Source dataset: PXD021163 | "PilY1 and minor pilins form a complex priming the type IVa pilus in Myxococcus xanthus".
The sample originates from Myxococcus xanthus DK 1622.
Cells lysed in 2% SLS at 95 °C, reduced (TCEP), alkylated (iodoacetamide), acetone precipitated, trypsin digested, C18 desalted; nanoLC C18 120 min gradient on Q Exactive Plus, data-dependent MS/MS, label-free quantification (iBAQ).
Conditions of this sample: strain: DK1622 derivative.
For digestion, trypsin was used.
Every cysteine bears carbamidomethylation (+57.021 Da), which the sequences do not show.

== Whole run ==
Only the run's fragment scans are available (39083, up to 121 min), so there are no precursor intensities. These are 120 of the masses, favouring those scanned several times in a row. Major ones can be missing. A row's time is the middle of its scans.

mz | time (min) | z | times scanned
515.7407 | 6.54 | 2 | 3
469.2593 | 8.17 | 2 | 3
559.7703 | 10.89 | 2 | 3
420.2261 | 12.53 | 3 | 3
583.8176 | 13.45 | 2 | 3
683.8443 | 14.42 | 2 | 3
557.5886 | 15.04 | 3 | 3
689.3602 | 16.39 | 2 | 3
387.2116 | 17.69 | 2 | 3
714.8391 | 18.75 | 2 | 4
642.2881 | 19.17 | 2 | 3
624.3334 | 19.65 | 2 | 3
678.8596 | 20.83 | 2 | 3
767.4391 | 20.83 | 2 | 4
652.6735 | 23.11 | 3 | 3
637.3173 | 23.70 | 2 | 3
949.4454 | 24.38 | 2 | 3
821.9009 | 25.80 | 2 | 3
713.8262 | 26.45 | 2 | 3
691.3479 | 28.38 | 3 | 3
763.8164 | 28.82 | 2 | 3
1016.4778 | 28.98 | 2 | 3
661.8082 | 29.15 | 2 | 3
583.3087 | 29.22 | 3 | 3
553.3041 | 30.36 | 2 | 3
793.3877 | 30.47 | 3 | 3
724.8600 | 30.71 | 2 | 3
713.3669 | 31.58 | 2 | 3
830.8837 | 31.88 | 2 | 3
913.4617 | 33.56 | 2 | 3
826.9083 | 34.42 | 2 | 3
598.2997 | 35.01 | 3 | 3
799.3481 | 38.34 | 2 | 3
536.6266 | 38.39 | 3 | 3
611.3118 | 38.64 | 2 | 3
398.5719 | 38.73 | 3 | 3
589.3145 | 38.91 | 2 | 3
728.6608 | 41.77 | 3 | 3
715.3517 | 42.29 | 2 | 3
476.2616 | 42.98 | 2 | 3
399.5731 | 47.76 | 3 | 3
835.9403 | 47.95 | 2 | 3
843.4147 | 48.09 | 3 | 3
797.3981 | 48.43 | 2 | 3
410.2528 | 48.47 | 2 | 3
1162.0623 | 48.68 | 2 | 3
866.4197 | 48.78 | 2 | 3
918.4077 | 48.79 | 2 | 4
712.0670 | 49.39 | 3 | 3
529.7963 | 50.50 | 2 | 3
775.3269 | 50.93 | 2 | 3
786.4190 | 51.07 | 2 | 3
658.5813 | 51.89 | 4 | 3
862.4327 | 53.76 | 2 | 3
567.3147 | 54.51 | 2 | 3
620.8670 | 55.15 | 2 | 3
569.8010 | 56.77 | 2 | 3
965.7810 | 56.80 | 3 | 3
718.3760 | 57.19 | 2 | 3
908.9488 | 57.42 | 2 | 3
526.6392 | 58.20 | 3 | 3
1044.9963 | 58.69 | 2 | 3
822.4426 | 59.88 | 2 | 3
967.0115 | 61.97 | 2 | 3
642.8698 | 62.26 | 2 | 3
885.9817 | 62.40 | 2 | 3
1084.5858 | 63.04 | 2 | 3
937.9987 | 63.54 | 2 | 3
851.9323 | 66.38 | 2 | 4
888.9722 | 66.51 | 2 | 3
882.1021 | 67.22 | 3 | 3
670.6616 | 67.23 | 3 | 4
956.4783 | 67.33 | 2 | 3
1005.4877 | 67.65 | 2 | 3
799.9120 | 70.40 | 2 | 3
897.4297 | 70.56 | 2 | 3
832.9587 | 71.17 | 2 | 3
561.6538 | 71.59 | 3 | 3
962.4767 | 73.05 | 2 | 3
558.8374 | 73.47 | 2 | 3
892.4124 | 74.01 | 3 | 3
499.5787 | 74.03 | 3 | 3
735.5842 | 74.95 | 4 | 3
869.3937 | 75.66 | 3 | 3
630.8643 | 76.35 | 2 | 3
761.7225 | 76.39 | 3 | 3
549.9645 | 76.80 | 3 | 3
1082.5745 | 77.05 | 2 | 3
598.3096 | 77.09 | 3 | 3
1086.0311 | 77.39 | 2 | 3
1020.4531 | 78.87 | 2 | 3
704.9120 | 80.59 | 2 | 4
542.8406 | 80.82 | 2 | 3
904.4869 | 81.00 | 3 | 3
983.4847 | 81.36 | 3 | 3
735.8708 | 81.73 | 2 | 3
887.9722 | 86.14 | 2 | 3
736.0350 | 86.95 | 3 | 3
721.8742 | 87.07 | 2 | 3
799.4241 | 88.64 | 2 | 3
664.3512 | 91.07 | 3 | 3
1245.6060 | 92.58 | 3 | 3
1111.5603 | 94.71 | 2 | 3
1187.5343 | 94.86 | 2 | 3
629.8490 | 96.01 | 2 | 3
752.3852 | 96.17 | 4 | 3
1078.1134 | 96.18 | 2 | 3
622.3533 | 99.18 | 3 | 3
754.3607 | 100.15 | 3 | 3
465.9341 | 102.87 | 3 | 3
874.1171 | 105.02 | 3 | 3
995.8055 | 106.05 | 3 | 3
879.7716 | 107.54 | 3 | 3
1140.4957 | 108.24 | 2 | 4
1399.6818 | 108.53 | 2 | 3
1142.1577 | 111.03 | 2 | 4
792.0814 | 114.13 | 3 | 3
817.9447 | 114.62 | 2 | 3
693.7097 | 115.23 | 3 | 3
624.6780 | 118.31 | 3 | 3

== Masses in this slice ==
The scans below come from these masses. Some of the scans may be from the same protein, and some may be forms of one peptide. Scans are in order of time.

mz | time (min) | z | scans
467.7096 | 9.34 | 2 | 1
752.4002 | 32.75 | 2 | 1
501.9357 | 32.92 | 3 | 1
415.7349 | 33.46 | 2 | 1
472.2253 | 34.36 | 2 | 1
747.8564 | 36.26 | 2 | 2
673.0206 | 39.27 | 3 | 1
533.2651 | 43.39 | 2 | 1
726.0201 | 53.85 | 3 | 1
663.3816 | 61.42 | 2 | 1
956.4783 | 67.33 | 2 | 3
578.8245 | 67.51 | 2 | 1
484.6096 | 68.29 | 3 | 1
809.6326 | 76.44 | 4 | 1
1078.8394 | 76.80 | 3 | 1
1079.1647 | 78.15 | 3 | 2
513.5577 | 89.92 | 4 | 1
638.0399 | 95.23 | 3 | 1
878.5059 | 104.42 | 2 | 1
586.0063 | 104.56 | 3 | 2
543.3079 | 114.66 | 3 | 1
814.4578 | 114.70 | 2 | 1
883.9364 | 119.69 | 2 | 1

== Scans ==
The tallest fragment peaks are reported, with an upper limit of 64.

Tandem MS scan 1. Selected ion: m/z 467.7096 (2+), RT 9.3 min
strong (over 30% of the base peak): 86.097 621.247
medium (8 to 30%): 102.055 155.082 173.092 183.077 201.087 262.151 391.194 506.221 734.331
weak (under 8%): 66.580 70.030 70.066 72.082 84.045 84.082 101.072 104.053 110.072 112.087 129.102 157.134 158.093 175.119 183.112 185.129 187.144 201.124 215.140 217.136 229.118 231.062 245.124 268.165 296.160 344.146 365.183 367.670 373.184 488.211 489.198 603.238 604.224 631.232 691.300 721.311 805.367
Peptide call: EALDDESR (confidence 99%)
Peak assignments: Imm-L/I (86.097); y5 (621.247); y4 (506.221); a2 (173.092); y2 (262.151); y6 (734.331); y3 (391.194); b2 (201.087); b2-18 (183.077); a1 (102.055); y1 (175.119); int LD (229.118); y5-18 (603.238); Imm-E-18 (84.045); int AL-28 (157.134); int LD-28 (201.124); b3-18 (296.160); y3-18 (373.184); y2-17 (245.124); y5-17 (604.224); y7 (805.367); y1-17 (158.093); int DD (231.062); int LDD (344.146); int AL (185.129); y6^2 (367.670); Imm-R-17 (112.087); y4-18 (488.211); y4-17 (489.198)

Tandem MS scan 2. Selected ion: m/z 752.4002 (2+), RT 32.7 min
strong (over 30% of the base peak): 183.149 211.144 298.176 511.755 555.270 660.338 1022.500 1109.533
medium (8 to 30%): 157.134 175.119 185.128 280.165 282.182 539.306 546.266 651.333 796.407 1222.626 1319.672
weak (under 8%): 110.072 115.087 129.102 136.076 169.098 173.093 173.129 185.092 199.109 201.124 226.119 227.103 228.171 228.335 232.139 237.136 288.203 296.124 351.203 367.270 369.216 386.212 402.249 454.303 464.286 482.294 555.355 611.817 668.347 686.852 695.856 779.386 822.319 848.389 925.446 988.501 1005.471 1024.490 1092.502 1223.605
Peptide call: LAPLSPEQEHNLR (confidence 99%)
Peak assignments: y8 (1022.500); int PLS (298.176); y11^2 (660.338); y9 (1109.533); y9^2 (555.270); int PL-28 (183.149); int PL (211.144); y8^2 (511.755); b3 (282.182); y11 (1319.672); y6 (796.407); y4 (539.306); y1 (175.119); int PLS-18 (280.165); y10 (1222.626); a2 (157.134); y9-18^2 (546.266); b2 (185.128); y5 (668.347); y3 (402.249); y7 (925.446); y12^2 (695.856); int LS (201.124); y10^2 (611.817); int AP (169.098); y2 (288.203); y8-17 (1005.471); a5 (454.303); y6-17 (779.386); int SP (185.092); b5 (482.294); int PE (227.103); int PE-28 (199.109); int LS-28 (173.129); y9-17 (1092.502); y12-18^2 (686.852); b5-18 (464.286); int APLS (369.216); Imm-H (110.072)

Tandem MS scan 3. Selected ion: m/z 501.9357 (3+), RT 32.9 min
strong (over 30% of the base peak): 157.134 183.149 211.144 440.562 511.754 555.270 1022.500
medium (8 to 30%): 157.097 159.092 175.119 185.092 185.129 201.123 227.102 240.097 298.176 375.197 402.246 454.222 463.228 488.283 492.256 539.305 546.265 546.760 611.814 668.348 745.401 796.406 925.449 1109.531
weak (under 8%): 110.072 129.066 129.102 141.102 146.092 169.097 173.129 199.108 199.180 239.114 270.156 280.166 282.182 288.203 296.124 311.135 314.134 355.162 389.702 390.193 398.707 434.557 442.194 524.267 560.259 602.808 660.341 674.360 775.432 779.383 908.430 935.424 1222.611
The same neutral mass as scan 2, at another charge and at about the same time. Shared peaks include that scan's y7, y8, y8^2, y9, y9^2, y10, y10^2 and y11^2.
Peptide call: LAPLSPEQEHNLR (confidence 99%)
Peak assignments: y8^2 (511.754); int PL-28 (183.149); y9^2 (555.270); int PL (211.144); a2 (157.134); y8 (1022.500); y11^3 (440.562); y4 (539.305); y6 (796.406); y1 (175.119); int PLS (298.176); b2 (185.129); y5 (668.348); y7 (925.449); y3 (402.246); y9 (1109.531); int SP-28 (157.097); int LS (201.123); y10^2 (611.814); int PE (227.102); y9-17^2 (546.760); int SP (185.092); y9-18^2 (546.265); y7-18^2 (454.222); y7^2 (463.228); int SPE-18 (296.124); int PE-28 (199.108); y2 (288.203); int PEQ (355.162); Imm-H (110.072); y11^2 (660.341); int LS-28 (173.129); y4^2 (270.156); y6-17^2 (390.193); int SPE (314.134); y6-17 (779.383); int AP-28 (141.102); y10-18^2 (602.808); int PLS-18 (280.166); int AP (169.097); y6-18^2 (389.702); y6^2 (398.707); int SPEQ (442.194); y7-17 (908.430); y10 (1222.611); b3 (282.182)

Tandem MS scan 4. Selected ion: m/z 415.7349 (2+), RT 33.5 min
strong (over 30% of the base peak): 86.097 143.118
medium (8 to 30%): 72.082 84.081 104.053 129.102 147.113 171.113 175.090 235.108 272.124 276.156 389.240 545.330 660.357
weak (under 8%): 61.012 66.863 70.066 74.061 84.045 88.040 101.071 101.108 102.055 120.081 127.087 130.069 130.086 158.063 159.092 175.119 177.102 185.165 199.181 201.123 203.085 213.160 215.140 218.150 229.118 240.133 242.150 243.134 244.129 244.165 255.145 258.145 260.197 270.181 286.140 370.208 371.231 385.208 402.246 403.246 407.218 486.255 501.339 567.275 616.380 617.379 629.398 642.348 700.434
Peptide call: GLDGVLEK (confidence 98%)
Peak assignments: a2 (143.118); Imm-L/I (86.097); y6 (660.357); b2 (171.113); Imm-V (72.082); y1 (147.113); y1-18 (129.102); int DGV (272.124); y5 (545.330); y3 (389.240); y2 (276.156); Imm-K-17 (84.081); int VL-28 (185.165); a3 (258.145); y1-17 (130.086); int LD-28 (201.123); int LE (243.134); int LE-28 (215.140); int LDGV (385.208); Imm-E-18 (84.045); Imm-E (102.055); b3 (286.140); y3-18 (371.231); int VL (213.160); int LD (229.118); precursor-17^2 (407.218); Imm-D (88.040); int GVL (270.181); Imm-K (101.108); y6-18 (642.348)

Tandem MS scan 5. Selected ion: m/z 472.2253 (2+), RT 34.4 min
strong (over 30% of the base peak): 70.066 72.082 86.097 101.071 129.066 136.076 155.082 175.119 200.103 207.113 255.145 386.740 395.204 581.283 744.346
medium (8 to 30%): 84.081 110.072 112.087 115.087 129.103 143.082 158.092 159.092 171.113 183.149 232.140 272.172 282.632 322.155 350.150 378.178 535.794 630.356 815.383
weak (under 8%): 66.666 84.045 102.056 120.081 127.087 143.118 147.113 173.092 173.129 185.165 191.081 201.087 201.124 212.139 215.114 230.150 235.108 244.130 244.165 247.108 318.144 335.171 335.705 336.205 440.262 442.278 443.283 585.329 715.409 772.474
Peptide call: GAAYWYGR (confidence 99%)
Peak assignments: Imm-Y (136.076); y4 (581.283); b2 (129.066); a2 (101.071); y3 (395.204); y1 (175.119); b3 (200.103); int AY-28 (207.113); y5 (744.346); Imm-W (159.092); y6 (815.383); int AA-28 (115.087); y2 (232.140); int YW-28 (322.155); int AA (143.082); int YW (350.150); Imm-R-17 (112.087); y3-17 (378.178); y1-17 (158.092); y4-17^2 (282.632); int AY (235.108); y2-17 (215.114)

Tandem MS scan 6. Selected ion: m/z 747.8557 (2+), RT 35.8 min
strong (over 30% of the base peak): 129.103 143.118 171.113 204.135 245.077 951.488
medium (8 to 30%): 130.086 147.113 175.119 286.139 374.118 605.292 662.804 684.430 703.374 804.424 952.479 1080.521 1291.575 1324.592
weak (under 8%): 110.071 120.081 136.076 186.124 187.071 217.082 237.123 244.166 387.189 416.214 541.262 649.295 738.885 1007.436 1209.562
Peptide call: GIDEEFTVREDGK (confidence 99%)
Peak assignments: a2 (143.118); y2 (204.135); y8 (951.488); y1-18 (129.103); b2 (171.113); int DE (245.077); b3 (286.139); y7 (804.424); b11 (1291.575); y11 (1324.592); y10^2 (605.292); y9 (1080.521); y11^2 (662.804); y1 (147.113); y6 (703.374); int DEE (374.118); y1-17 (130.086); int DE-28 (217.082); Imm-F (120.081); y10 (1209.562); y2-18 (186.124)

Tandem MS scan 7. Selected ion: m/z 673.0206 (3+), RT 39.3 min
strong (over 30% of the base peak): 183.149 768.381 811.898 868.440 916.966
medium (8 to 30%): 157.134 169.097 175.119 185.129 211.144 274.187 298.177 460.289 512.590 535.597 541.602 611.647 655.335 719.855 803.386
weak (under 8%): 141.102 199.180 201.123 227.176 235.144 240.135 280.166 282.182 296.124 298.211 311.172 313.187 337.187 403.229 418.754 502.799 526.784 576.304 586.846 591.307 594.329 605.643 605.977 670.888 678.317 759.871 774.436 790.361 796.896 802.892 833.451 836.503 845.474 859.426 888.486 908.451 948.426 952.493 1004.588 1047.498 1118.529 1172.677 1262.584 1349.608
Relative to scan 2, this peptide measures about 513.25 Da heavier. Shared peaks include that scan's b2, b3 and y1. Shifted by that mass, divided by the ion's charge: that scan's y8^2 to 768.381 (y12^2 here), y9^2 to 811.898 (y13^2 here), y10^2 to 868.440 (y14^2 here), y11^2 to 916.966 (y15^2 here), y12^2 to 952.493 (y16^2 here).
Peptide call: LAPLSPEQEHNLREEVR (confidence 99%)
Peak assignments: y13^2 (811.898); y12^2 (768.381); int PL-28 (183.149); y15^2 (916.966); y14^2 (868.440); int PL (211.144); int PLS (298.177); y2 (274.187); y15^3 (611.647); a2 (157.134); y10^2 (655.335); b2 (185.129); y1 (175.119); int AP (169.097); y13-17^2 (803.386); y11^2 (719.855); y8^2 (526.784); int AP-28 (141.102); y12-17^2 (759.871); int PLS-18 (280.166); int LS (201.123); b3 (282.182); y15-17^2 (908.451); y13-18^2 (802.892); y14-18^2 (859.426); y9^2 (591.307); y16^2 (952.493); y3 (403.229)

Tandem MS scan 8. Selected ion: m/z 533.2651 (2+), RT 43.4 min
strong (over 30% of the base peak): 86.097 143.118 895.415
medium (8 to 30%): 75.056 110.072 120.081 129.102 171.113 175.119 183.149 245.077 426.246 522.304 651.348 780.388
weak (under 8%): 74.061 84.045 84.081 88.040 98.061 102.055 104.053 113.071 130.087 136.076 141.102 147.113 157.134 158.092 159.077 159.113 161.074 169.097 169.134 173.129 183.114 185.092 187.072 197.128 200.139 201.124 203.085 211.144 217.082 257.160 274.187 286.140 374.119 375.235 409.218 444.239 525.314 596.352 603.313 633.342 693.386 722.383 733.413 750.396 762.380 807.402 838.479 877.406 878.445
Relative to scan 6, this peptide measures about 429.18 Da lighter. The peaks in common include scan 6's b2 and b3. Shifted by that mass: scan 6's y6 to 274.187 (y2 here), y7 to 375.235 (y3 here), y8 to 522.304 (y4 here), y9 to 651.348 (y5 here), y10 to 780.388 (y6 here).
Peptide call: GIDEEFTVR (confidence 99%)
Peak assignments: a2 (143.118); Imm-L/I (86.097); y7 (895.415); y1 (175.119); b2 (171.113); y4 (522.304); y5 (651.348); y6 (780.388); Imm-F (120.081); int DE (245.077); y3 (375.235); int DE-28 (217.082); y2 (274.187); b3 (286.140); int TV (201.124); int TV-28 (173.129); Imm-D (88.040); Imm-T (74.061); int DEE (374.119); Imm-E (102.055); Imm-E-18 (84.045); y1-17 (158.092); y6-18 (762.380); int TV-18 (183.114); y7-18 (877.406); y2-17 (257.160); y5-18 (633.342)
Further peaks fit a co-eluting peptide: LPPSVQQLHAVPPGR, charge 3, m/z 532.64; its peaks: b2 (211.144); y4 (426.246); y5 (525.314); y6 (596.352); y7 (733.413)

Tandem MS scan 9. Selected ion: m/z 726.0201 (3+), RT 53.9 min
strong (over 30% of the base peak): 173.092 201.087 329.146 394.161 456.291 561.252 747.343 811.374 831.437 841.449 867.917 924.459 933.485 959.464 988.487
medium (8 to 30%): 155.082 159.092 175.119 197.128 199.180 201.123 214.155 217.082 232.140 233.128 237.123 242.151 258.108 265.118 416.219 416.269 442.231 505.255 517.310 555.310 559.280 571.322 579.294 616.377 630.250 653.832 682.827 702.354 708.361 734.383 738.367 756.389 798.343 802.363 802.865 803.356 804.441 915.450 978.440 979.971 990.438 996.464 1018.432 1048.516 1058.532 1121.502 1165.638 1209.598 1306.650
Peptide call: AEQLLQECRDEGMVTAIGR (confidence 99%)
Peak assignments: y15^2 (867.917); y14^2 (811.374); b3 (329.146); y16^2 (924.459); b2 (201.087); a2 (173.092); y9 (933.485); y13^2 (747.343); y17^2 (988.487); y5 (517.310); y12^2 (682.827); b4 (442.231); y1 (175.119); y14-17^2 (802.865); int QL (242.151); y6 (616.377); y8 (804.441); y14-18^2 (802.363); int VT (201.123); y17-17^2 (979.971); int QL-28 (214.155); y2 (232.140); y10 (1048.516); y16-18^2 (915.450); int EQ (258.108); b5 (555.310)

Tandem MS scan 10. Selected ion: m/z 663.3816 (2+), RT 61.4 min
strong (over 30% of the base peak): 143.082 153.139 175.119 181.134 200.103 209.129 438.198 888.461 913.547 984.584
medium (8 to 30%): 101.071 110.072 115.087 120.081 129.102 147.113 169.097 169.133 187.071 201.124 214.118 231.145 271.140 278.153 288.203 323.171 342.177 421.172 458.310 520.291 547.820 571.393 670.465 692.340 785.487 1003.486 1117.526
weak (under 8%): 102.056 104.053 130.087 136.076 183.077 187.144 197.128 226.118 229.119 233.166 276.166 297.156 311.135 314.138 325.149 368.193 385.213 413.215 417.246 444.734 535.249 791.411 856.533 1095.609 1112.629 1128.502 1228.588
Peptide call: AAAQAGADVIAVIR (confidence 99%)
Peak assignments: y9 (913.547); y10 (984.584); int AGA (200.103); b2 (143.082); y1 (175.119); int AAQ (271.140); Imm-Q (101.071); b3 (214.118); y7 (785.487); y6 (670.465); a2 (115.087); y4 (458.310); y5 (571.393); b4 (342.177); y11-18^2 (547.820); y2 (288.203); y11-17 (1095.609); b5 (413.215); y8 (856.533); b4-17 (325.149)

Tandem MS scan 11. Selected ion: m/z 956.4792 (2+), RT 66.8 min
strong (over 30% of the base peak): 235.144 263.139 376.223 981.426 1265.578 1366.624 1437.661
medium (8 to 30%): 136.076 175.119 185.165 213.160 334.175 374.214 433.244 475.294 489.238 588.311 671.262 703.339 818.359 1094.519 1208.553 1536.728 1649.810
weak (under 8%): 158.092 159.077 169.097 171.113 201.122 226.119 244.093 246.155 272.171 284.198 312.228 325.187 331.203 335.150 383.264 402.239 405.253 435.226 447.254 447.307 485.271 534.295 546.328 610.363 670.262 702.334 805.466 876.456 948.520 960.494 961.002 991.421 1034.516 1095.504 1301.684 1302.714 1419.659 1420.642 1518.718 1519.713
Peptide call: YVIVATGNIYDDVDQAR (confidence 99%)
Peak assignments: b2 (263.139); y13 (1437.661); y12 (1366.624); b3 (376.223); y8 (981.426); a2 (235.144); y11 (1265.578); Imm-Y (136.076); y3 (374.214); y14 (1536.728); y6 (703.339); y5 (588.311); int VI-28 (185.165); int VI (213.160); y10 (1208.553); y1 (175.119); y7 (818.359); y9 (1094.519); b4 (475.294); y4 (489.238); y15 (1649.810); y13-17 (1420.642); y2 (246.155); int IVA (284.198); y13-18 (1419.659); int DQ (244.093); int VIV (312.228); int VIVA (383.264); int VA (171.113); b5 (546.328); y14-17 (1519.713); y14-18 (1518.718); y1-17 (158.092); int TG (159.077)

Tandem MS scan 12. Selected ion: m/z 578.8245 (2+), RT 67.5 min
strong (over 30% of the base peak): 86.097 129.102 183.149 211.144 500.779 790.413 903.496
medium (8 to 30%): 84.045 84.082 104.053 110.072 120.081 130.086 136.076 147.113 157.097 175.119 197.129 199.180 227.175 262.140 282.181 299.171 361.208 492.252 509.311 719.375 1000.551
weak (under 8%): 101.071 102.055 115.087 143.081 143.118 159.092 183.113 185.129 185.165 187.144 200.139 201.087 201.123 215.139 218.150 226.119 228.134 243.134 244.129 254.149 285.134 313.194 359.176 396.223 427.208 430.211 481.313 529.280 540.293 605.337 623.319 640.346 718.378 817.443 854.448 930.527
Peptide call: GVPLANLMVDK (confidence 99%)
Peak assignments: int PL-28 (183.149); a2 (129.102); y7 (790.413); y9^2 (500.779); Imm-L/I (86.097); int PL (211.144); y8 (903.496); Imm-K-17 (84.082); y2 (262.140); y1 (147.113); b2 (157.097); y6 (719.375); y9 (1000.551); int PLA (282.181); y3 (361.208); y1-17 (130.086); int LAN (299.171); int PLANL (509.311); int VP (197.129); Imm-M (104.053); y4 (492.252); int ANLM (430.211); int PLAN (396.223); int PLANLM (640.346); y5 (605.337); b3 (254.149); int NL (228.134); y2-18 (244.129); int NLM (359.176); int NL-28 (200.139); int LA (185.129)

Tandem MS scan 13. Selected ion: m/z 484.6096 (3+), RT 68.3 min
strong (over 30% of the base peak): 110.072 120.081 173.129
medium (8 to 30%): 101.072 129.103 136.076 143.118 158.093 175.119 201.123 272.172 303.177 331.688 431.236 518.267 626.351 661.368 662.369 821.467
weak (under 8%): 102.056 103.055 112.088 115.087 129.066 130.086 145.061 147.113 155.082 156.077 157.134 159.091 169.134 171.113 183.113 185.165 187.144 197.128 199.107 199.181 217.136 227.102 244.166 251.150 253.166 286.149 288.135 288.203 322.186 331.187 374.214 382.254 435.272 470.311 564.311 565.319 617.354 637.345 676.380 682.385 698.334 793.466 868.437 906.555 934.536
Peptide call: TVLRFFGLSGAGAR (confidence 99%)
Peak assignments: Imm-F (120.081); a2 (173.129); y12^2 (626.351); y1 (175.119); y6 (518.267); y5 (431.236); b7 (821.467); b2 (201.123); int GA-28 (101.072); y3 (303.177); y1-17 (158.093); int GL-28 (143.118); y4 (374.214); int SG (145.061); y3-17 (286.149); int GL (171.113); a7 (793.466); Imm-R-17 (112.088); b4 (470.311); int GA (129.066); b2-18 (183.113)

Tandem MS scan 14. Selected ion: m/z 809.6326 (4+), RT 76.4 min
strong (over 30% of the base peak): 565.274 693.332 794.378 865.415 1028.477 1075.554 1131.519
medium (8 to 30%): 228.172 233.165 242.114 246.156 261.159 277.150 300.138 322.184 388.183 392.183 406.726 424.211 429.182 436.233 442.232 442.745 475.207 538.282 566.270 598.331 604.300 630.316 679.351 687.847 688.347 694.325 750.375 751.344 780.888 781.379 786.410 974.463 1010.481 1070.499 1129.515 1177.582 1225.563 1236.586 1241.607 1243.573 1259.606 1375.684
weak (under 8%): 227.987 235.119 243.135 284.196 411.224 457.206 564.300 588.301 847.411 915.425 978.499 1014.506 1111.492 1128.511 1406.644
Peptide call: STAQSLLDYVPHGATTEGYGGTYATQENFR with an M+1 precursor (confidence 90%)
Peak assignments: y6 (794.378); y7 (865.415); y8 (1028.477); y5 (693.332); y4 (565.274); b3-18 (242.114); y3 (436.233); y11 (1243.573); y9 (1129.515); b4 (388.183); y11-18 (1225.563); y2 (322.184); y7-18^2 (424.211); int LDY (392.183); y8-18 (1010.481); b5 (475.207); y21^2 (1128.511); b5-18 (457.206); b6 (588.301); y12 (1406.644); int PH (235.119); y7-18 (847.411)

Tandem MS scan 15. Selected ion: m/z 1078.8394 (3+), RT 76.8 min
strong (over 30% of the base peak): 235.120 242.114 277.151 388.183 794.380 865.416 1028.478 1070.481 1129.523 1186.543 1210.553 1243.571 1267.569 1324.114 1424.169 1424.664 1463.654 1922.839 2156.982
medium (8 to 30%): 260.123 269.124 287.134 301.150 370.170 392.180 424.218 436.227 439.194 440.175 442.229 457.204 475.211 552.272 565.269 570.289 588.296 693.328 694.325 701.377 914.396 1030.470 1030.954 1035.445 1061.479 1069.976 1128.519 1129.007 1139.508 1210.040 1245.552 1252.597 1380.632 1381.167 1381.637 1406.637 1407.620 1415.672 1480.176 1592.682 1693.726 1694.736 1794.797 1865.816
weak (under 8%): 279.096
Peptide call: STAQSLLDYVPHGATTEGYGGTYATQENFR (confidence 99%)
Peak assignments: y11 (1243.571); y26^2 iso1 (1424.664); y7 (865.416); y24^2 (1324.114); b3-18 (242.114); y13 (1463.654); y8 (1028.478); y23^2 (1267.569); y6 (794.380); y20-17^2 (1070.481); y9 (1129.523); y20 (2156.982); y18 (1922.839); y10 (1186.543); y26^2 (1424.169); int PH (235.120); b4 (388.183); y20-18^2 (1069.976); y16 (1794.797); y19^2 (1030.470); b6-18 (570.289); y21^2 (1128.519); b5-18 (457.204); y12 (1406.637); y14 (1592.682); y3 (436.227); b6 (588.296); int LDY (392.180); b5 (475.211); y4 (565.269); int AQS (287.134); y22^2 (1210.040); b4-18 (370.170); y25^2 (1380.632); y15 iso1 (1694.736); int TAQ (301.150); b3 (260.123); y26-17^2 (1415.672); y15 (1693.726); y5 (693.328); int AQS-18 (269.124); b7 (701.377); y17 (1865.816); int DY (279.096)

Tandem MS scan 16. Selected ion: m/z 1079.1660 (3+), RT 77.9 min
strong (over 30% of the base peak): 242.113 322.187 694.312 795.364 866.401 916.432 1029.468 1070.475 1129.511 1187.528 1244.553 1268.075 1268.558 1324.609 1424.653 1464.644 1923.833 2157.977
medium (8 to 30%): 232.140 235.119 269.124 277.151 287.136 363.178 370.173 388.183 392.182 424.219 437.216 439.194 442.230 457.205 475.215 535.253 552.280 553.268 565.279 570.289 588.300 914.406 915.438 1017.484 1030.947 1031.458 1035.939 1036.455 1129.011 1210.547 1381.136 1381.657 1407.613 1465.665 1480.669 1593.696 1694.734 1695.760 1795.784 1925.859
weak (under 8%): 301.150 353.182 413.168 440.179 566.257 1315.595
Against scan 15, the neutral mass is about 0.98 Da heavier. The peaks in common include that scan's b4, b5 and b6. Moved by the same mass: scan 15's y3 to 437.216, y4 to 566.257, y5 to 694.312, y6 to 795.364, y7 to 866.401.
Peptide call: STAQSLLDYVPHGATTEGYGGTYATQEN(deam)FR (confidence 99%)
Peak assignments: y2 (322.187); y11 (1244.553); y24^2 (1324.609); y13 (1464.644); y7 (866.401); b3-18 (242.113); y8 (1029.468); y20 (2157.977); y26^2 (1424.653); y18 (1923.833); y23^2 (1268.075); y6 (795.364); y20-18^2 (1070.475); y10 (1187.528); y5 (694.312); y21^2 iso1 (1129.511); b4 (388.183); y22^2 (1210.547); b5 (475.215); y25^2 (1381.136); b5-18 (457.205); int PH (235.119); y16 (1795.784); b6-18 (570.289); y15 (1694.734); y14 (1593.696); y12 (1407.613); y21^2 (1129.011); b6 (588.300); int AQS (287.136); b4-18 (370.173); y3 (437.216); int LDY (392.182); y19^2 (1030.947); int PHGA (363.178); int AQS-18 (269.124); int TAQ (301.150); y24-18^2 (1315.595); y4 (566.257)

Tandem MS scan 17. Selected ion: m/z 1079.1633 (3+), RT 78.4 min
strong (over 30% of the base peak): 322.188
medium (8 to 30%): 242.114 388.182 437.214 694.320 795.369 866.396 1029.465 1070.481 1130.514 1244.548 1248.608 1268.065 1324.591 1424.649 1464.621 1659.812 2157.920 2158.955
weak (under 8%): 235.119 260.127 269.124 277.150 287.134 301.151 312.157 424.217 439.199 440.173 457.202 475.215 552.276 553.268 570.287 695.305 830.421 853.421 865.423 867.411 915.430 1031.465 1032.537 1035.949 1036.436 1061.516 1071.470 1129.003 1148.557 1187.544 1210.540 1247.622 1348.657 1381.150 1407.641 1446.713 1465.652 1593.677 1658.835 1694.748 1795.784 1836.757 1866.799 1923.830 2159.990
The same precursor as scan 16. Recurring here: scan 16's y16, y18, y21^2, y22^2, y23^2, y24^2, y25^2 and y26^2.
Peptide call: STAQSLLDYVPHGATTEGYGGTYATQEN(deam)FR (confidence 99%)
Peak assignments: y2 (322.188); b3-18 (242.114); y11 (1244.548); y24^2 (1324.591); y13 (1464.621); y20-18^2 (1070.481); y20 (2157.920); y7 (866.396); y5 (694.320); y3 (437.214); y8 (1029.465); y23^2 (1268.065); y26^2 (1424.649); y6 (795.369); b4 (388.182); y9 (1130.514); int PH (235.119); y18 (1923.830); y10 (1187.544); y22^2 (1210.540); y21^2 (1129.003); b5-18 (457.202); y15 (1694.748); b6-18 (570.287); y25^2 (1381.150); b5 (475.215); y16 (1795.784); int AQS (287.134); b3 (260.127); int AQS-18 (269.124); y14 (1593.677); y12 (1407.641); y17 (1866.799); b10-17 (1061.516); int TAQ (301.151); y12-18^2 (695.305)

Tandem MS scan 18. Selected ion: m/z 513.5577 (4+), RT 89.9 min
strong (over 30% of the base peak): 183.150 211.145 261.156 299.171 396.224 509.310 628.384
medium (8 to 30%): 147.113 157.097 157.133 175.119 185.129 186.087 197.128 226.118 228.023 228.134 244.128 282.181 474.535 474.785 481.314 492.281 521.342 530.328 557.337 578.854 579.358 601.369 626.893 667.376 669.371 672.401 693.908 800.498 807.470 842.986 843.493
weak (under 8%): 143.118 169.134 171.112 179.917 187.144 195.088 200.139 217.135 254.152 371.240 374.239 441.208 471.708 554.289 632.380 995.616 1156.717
Against scan 12, this peptide measures about 894.57 Da heavier. Shared peaks include scan 12's b2, b3 and y1. Shifted by that mass: scan 12's y2 to 1156.717 (y11 here).
Peptide call: GVPLANLMVDKLKAAGVLNK (confidence 99%)
Peak assignments: int PLANL (509.310); y12^2 (628.384); int LAN (299.171); int PLAN (396.224); y2 (261.156); y13^2 (693.908); y7 (672.401); y18^4 (474.535); b2 (157.097); y16^2 iso1 (843.493); y1 (147.113); int AGV (228.134); y8 (800.498); y10^2 (521.342); y2-17 (244.128); y18^4 iso1 (474.785); y16^2 (842.986); y15^2 (807.470); y11^2 (578.854); y5 (530.328); int PLA (282.181); y6 (601.369); y18^3 (632.380); y11 (1156.717); y3 (374.239); b3 (254.152)

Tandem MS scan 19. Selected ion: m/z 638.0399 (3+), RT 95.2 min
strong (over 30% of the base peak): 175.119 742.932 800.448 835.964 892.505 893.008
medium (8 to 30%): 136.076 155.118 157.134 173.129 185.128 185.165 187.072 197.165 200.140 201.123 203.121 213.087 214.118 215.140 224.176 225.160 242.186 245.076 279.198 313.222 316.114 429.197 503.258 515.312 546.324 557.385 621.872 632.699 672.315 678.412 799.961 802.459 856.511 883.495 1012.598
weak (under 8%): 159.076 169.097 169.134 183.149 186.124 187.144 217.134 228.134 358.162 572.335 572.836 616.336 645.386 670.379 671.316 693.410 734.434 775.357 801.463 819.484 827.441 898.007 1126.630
Peptide call: KLADEIVNPIFDLIRR (confidence 99%)
Peak assignments: y14^2 (835.964); y15^2 iso1 (893.008); y12^2 (742.932); y1 (175.119); y15^2 (892.505); y13^2 (800.448); y4 (557.385); y11^2 (678.412); y10^2 (621.872); y8^2 (515.312); y4^2 (279.198); int ADE (316.114); y8-17 (1012.598); int LA (185.128); int LA-28 (157.134); b8 (883.495); int LADE (429.197); b2-18 (224.176); b2-17 (225.160); b2 (242.186); int AD (187.072); int VN (214.118); b3 (313.222); y6-17 (802.459); int DE (245.076); int VN-28 (186.124); y6 (819.484); int AD-28 (159.076); b6 (670.379); y9^2 iso1 (572.836); int DEI (358.162); y9^2 (572.335); y9-17 (1126.630)

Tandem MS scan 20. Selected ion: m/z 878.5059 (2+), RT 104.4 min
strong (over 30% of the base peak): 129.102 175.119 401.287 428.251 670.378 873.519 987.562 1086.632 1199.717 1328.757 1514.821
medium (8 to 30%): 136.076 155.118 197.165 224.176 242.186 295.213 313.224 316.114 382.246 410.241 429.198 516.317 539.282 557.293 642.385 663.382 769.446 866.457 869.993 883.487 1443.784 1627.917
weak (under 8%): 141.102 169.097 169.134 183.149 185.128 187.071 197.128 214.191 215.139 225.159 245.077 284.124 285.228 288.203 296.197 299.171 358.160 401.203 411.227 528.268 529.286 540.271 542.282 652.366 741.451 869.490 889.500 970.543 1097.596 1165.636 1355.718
Compared with scan 19, the neutral mass is about 156.10 Da lighter. Shared peaks include that scan's b2, b3, b6, b8 and y1. Moved by the same mass: that scan's y4 to 401.287 (y3 here), y6 to 663.382 (y5 here).
Peptide call: KLADEIVNPIFDLIR (confidence 99%)
Peak assignments: y7 (873.519); y8 (987.562); y9 (1086.632); y13 (1514.821); y3 (401.287); y10 (1199.717); y11 (1328.757); b4 (428.251); y1 (175.119); b6 (670.378); y12 (1443.784); b7 (769.446); int LADE (429.198); a6 (642.385); b5 (557.293); y14 (1627.917); b8 (883.487); b3 (313.224); int ADE (316.114); b2 (242.186); b5-18 (539.282); y5 (663.382); precursor-17^2 (869.993); y4 (516.317); b2-18 (224.176); b4-18 (410.241); b8-17 (866.457); b3-18 (295.213); y8-17 (970.543); b5-17 (540.271); a7 (741.451); y2 (288.203); b3-17 (296.197); b12 (1355.718); int DEI (358.160); a2 (214.191); a3 (285.228); precursor-18^2 (869.490); b6-18 (652.366); int AD (187.071); int DE (245.077); b2-17 (225.159); b4-17 (411.227); int LA (185.128)

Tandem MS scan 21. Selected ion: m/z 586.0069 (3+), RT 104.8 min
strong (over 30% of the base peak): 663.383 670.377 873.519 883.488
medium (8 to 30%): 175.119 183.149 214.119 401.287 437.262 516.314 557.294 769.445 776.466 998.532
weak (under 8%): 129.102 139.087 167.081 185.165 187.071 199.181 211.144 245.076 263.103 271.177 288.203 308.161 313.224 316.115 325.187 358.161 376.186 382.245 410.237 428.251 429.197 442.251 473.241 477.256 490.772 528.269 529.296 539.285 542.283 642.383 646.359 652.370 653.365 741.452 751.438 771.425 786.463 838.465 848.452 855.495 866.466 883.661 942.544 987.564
Same neutral mass as scan 20, in a different charge state and at about the same time. Shared peaks include scan 20's b8, y1, y2, y3, y4, y5, y7 and y8.
Peptide call: KLADEIVNPIFDLIR (confidence 99%)
Peak assignments: y5 (663.383); b8 (883.488); b6 (670.377); y7 (873.519); int PI-28 (183.149); y3 (401.287); b7 (769.445); y1 (175.119); y6 (776.466); y4 (516.314); b5 (557.294); y7^2 (437.262); int VN (214.119); b8-17 (866.466); y8 (987.564); int LADE (429.197); int PI (211.144); a6 (642.383); b4 (428.251); int IFD (376.186); int ADE (316.115); b6-18 (652.370); b5-18 (539.285); y2 (288.203); int FD (263.103); int DEI (358.161); y2-17 (271.177); a7 (741.452); y5-17 (646.359); int PIFD (473.241); b7-18 (751.438); b8^2 (442.251); a8 (855.495); int AD (187.071); b3 (313.224); int DE (245.076); int NPI (325.187); a5 (529.296); b4-18 (410.237); b9^2 (490.772)

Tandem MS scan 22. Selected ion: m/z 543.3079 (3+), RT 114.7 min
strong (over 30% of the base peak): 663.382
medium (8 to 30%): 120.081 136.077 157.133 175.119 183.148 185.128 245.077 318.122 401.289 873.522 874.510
Against scan 20, this peptide measures about 128.10 Da lighter. The peaks in common include that scan's y1, y3, y5 and y7. Shifted by that mass: scan 20's b3 to 185.128 (b2 here).
Peptide call: LADEIVNPIFDLIR (confidence 90%)
Peak assignments: y5 (663.382); Imm-F (120.081); y7 (873.522); y3 (401.289); a2 (157.133); y1 (175.119); int DE (245.077); b2 (185.128)

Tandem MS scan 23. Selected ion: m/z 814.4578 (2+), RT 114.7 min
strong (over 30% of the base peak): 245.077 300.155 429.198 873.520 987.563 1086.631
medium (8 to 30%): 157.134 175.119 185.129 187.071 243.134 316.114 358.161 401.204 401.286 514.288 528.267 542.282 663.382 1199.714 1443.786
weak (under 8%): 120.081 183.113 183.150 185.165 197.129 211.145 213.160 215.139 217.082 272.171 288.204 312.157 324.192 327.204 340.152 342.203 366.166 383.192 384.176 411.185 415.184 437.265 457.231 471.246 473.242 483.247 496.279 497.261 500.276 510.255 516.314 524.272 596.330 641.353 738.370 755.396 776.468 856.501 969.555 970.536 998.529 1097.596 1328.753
The same neutral mass as scan 22, at another charge and at about the same time. Recurring here: scan 22's b2, y1, y3, y5 and y7.
Peptide call: LADEIVNPIFDLIR (confidence 99%)
Peak assignments: y7 (873.520); y9 (1086.631); y8 (987.563); b4 (429.198); int DE (245.077); b3 (300.155); int DEI (358.161); y10 (1199.714); int ADE (316.114); y3 (401.286); a4 (401.204); b2 (185.129); a5 (514.288); y1 (175.119); a2 (157.134); b5 (542.282); y12 (1443.786); y5 (663.382); int EI (243.134); int AD (187.071); y4 (516.314); b4-18 (411.185); y11 (1328.753); y8-17 (970.536); int DEIV (457.231); y6 (776.468); y2 (288.204); int IV (213.160); int EI-28 (215.139); b6 (641.353); Imm-F (120.081); int DE-28 (217.082); int PI (211.145); b5-18 (524.272); int DEI-18 (340.152); int EIV (342.203); y7^2 (437.265); int EIV-18 (324.192); int PIFD (473.242); y7-17 (856.501); b7 (755.396); int PI-28 (183.150); int IVN (327.204); b7-17 (738.370); y8-18 (969.555); int IV-28 (185.165)

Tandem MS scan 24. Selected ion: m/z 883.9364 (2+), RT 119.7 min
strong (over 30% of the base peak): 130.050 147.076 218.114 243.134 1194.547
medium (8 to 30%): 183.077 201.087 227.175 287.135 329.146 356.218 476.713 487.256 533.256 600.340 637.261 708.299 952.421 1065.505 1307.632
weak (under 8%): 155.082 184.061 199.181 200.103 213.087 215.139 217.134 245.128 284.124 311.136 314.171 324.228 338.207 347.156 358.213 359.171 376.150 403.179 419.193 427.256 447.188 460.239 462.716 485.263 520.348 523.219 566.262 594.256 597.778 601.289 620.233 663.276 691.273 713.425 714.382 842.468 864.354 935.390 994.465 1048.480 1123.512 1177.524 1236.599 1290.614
Peptide call: APDYFNPFLELLEAQ (confidence 98%)
Peak assignments: y1 (147.076); y2 (218.114); y1-17 (130.050); b10 (1194.547); int LE (243.134); y2-17 (201.087); b6 (708.299); b11 (1307.632); int PFLE (487.256); b8 (952.421); int PDYFN (637.261); y3-18 (329.146); b9 (1065.505); int LEL (356.218); int PFLEL (600.340); int LL (227.175); int PDY (376.150); int LEA (314.171); int LL-28 (199.181); int LE-28 (215.139); y3 (347.156); int PFL (358.213); b5 (594.256); int PF (245.128); int PD (213.087); b10-17 (1177.524); int PDYF (523.219); y2-18 (200.103); b6-17 (691.273); int PFLELL (713.425); b3 (284.124); b11-17 (1290.614); a4 (419.193); b4 (447.188); y4 (460.239); int PF-28 (217.134); a5 (566.262); b9-17 (1048.480); b8-17 (935.390); int FNP (359.171); int LLEA (427.256); int LEL-18 (338.207); int ELLE (485.263)

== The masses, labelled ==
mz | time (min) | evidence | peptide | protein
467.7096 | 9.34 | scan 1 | EALDDESR | kamD
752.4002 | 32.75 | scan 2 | LAPLSPEQEHNLR | kamD
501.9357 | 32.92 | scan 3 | LAPLSPEQEHNLR | kamD
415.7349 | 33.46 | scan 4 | GLDGVLEK | kamD
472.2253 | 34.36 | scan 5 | GAAYWYGR | kamD
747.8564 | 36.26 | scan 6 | GIDEEFTVREDGK | kamD
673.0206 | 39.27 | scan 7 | LAPLSPEQEHNLREEVR | kamD
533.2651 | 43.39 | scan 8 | GIDEEFTVR | kamD
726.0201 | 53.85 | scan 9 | AEQLLQECRDEGMVTAIGR | kamD
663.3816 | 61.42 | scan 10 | AAAQAGADVIAVIR | kamD
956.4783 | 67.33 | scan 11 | YVIVATGNIYDDVDQAR | kamD
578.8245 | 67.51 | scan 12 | GVPLANLMVDK | kamD
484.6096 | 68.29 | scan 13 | TVLRFFGLSGAGAR | kamD
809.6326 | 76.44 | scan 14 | STAQSLLDYVPHGATTEGYGGTYATQENFR with an M+1 precursor | kamD
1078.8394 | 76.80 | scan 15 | STAQSLLDYVPHGATTEGYGGTYATQENFR | kamD
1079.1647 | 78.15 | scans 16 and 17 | STAQSLLDYVPHGATTEGYGGTYATQEN(deam)FR | kamD
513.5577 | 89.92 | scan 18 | GVPLANLMVDKLKAAGVLNK | kamD
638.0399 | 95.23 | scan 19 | KLADEIVNPIFDLIRR | kamD
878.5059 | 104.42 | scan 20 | KLADEIVNPIFDLIR | kamD
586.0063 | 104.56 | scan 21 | KLADEIVNPIFDLIR | kamD
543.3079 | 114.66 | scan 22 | LADEIVNPIFDLIR | kamD
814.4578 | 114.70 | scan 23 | LADEIVNPIFDLIR | kamD
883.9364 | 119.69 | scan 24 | APDYFNPFLELLEAQ | kamD

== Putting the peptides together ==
- Scans 1, 2, 3, 4, 5, 6, 7, 8, 9, 10, 11, 12, 13, 14, 15, 16, 17, 18, 19, 20, 21, 22, 23 and 24: 18 peptides of D-lysine 5,6-aminomutase, alpha subunit (kamD, Q1D462). These scans cover residues 16-31, 40-81, 105-121, 154-214, 218-225, 437-449, 461-479 and 494-516 of its 516 residues.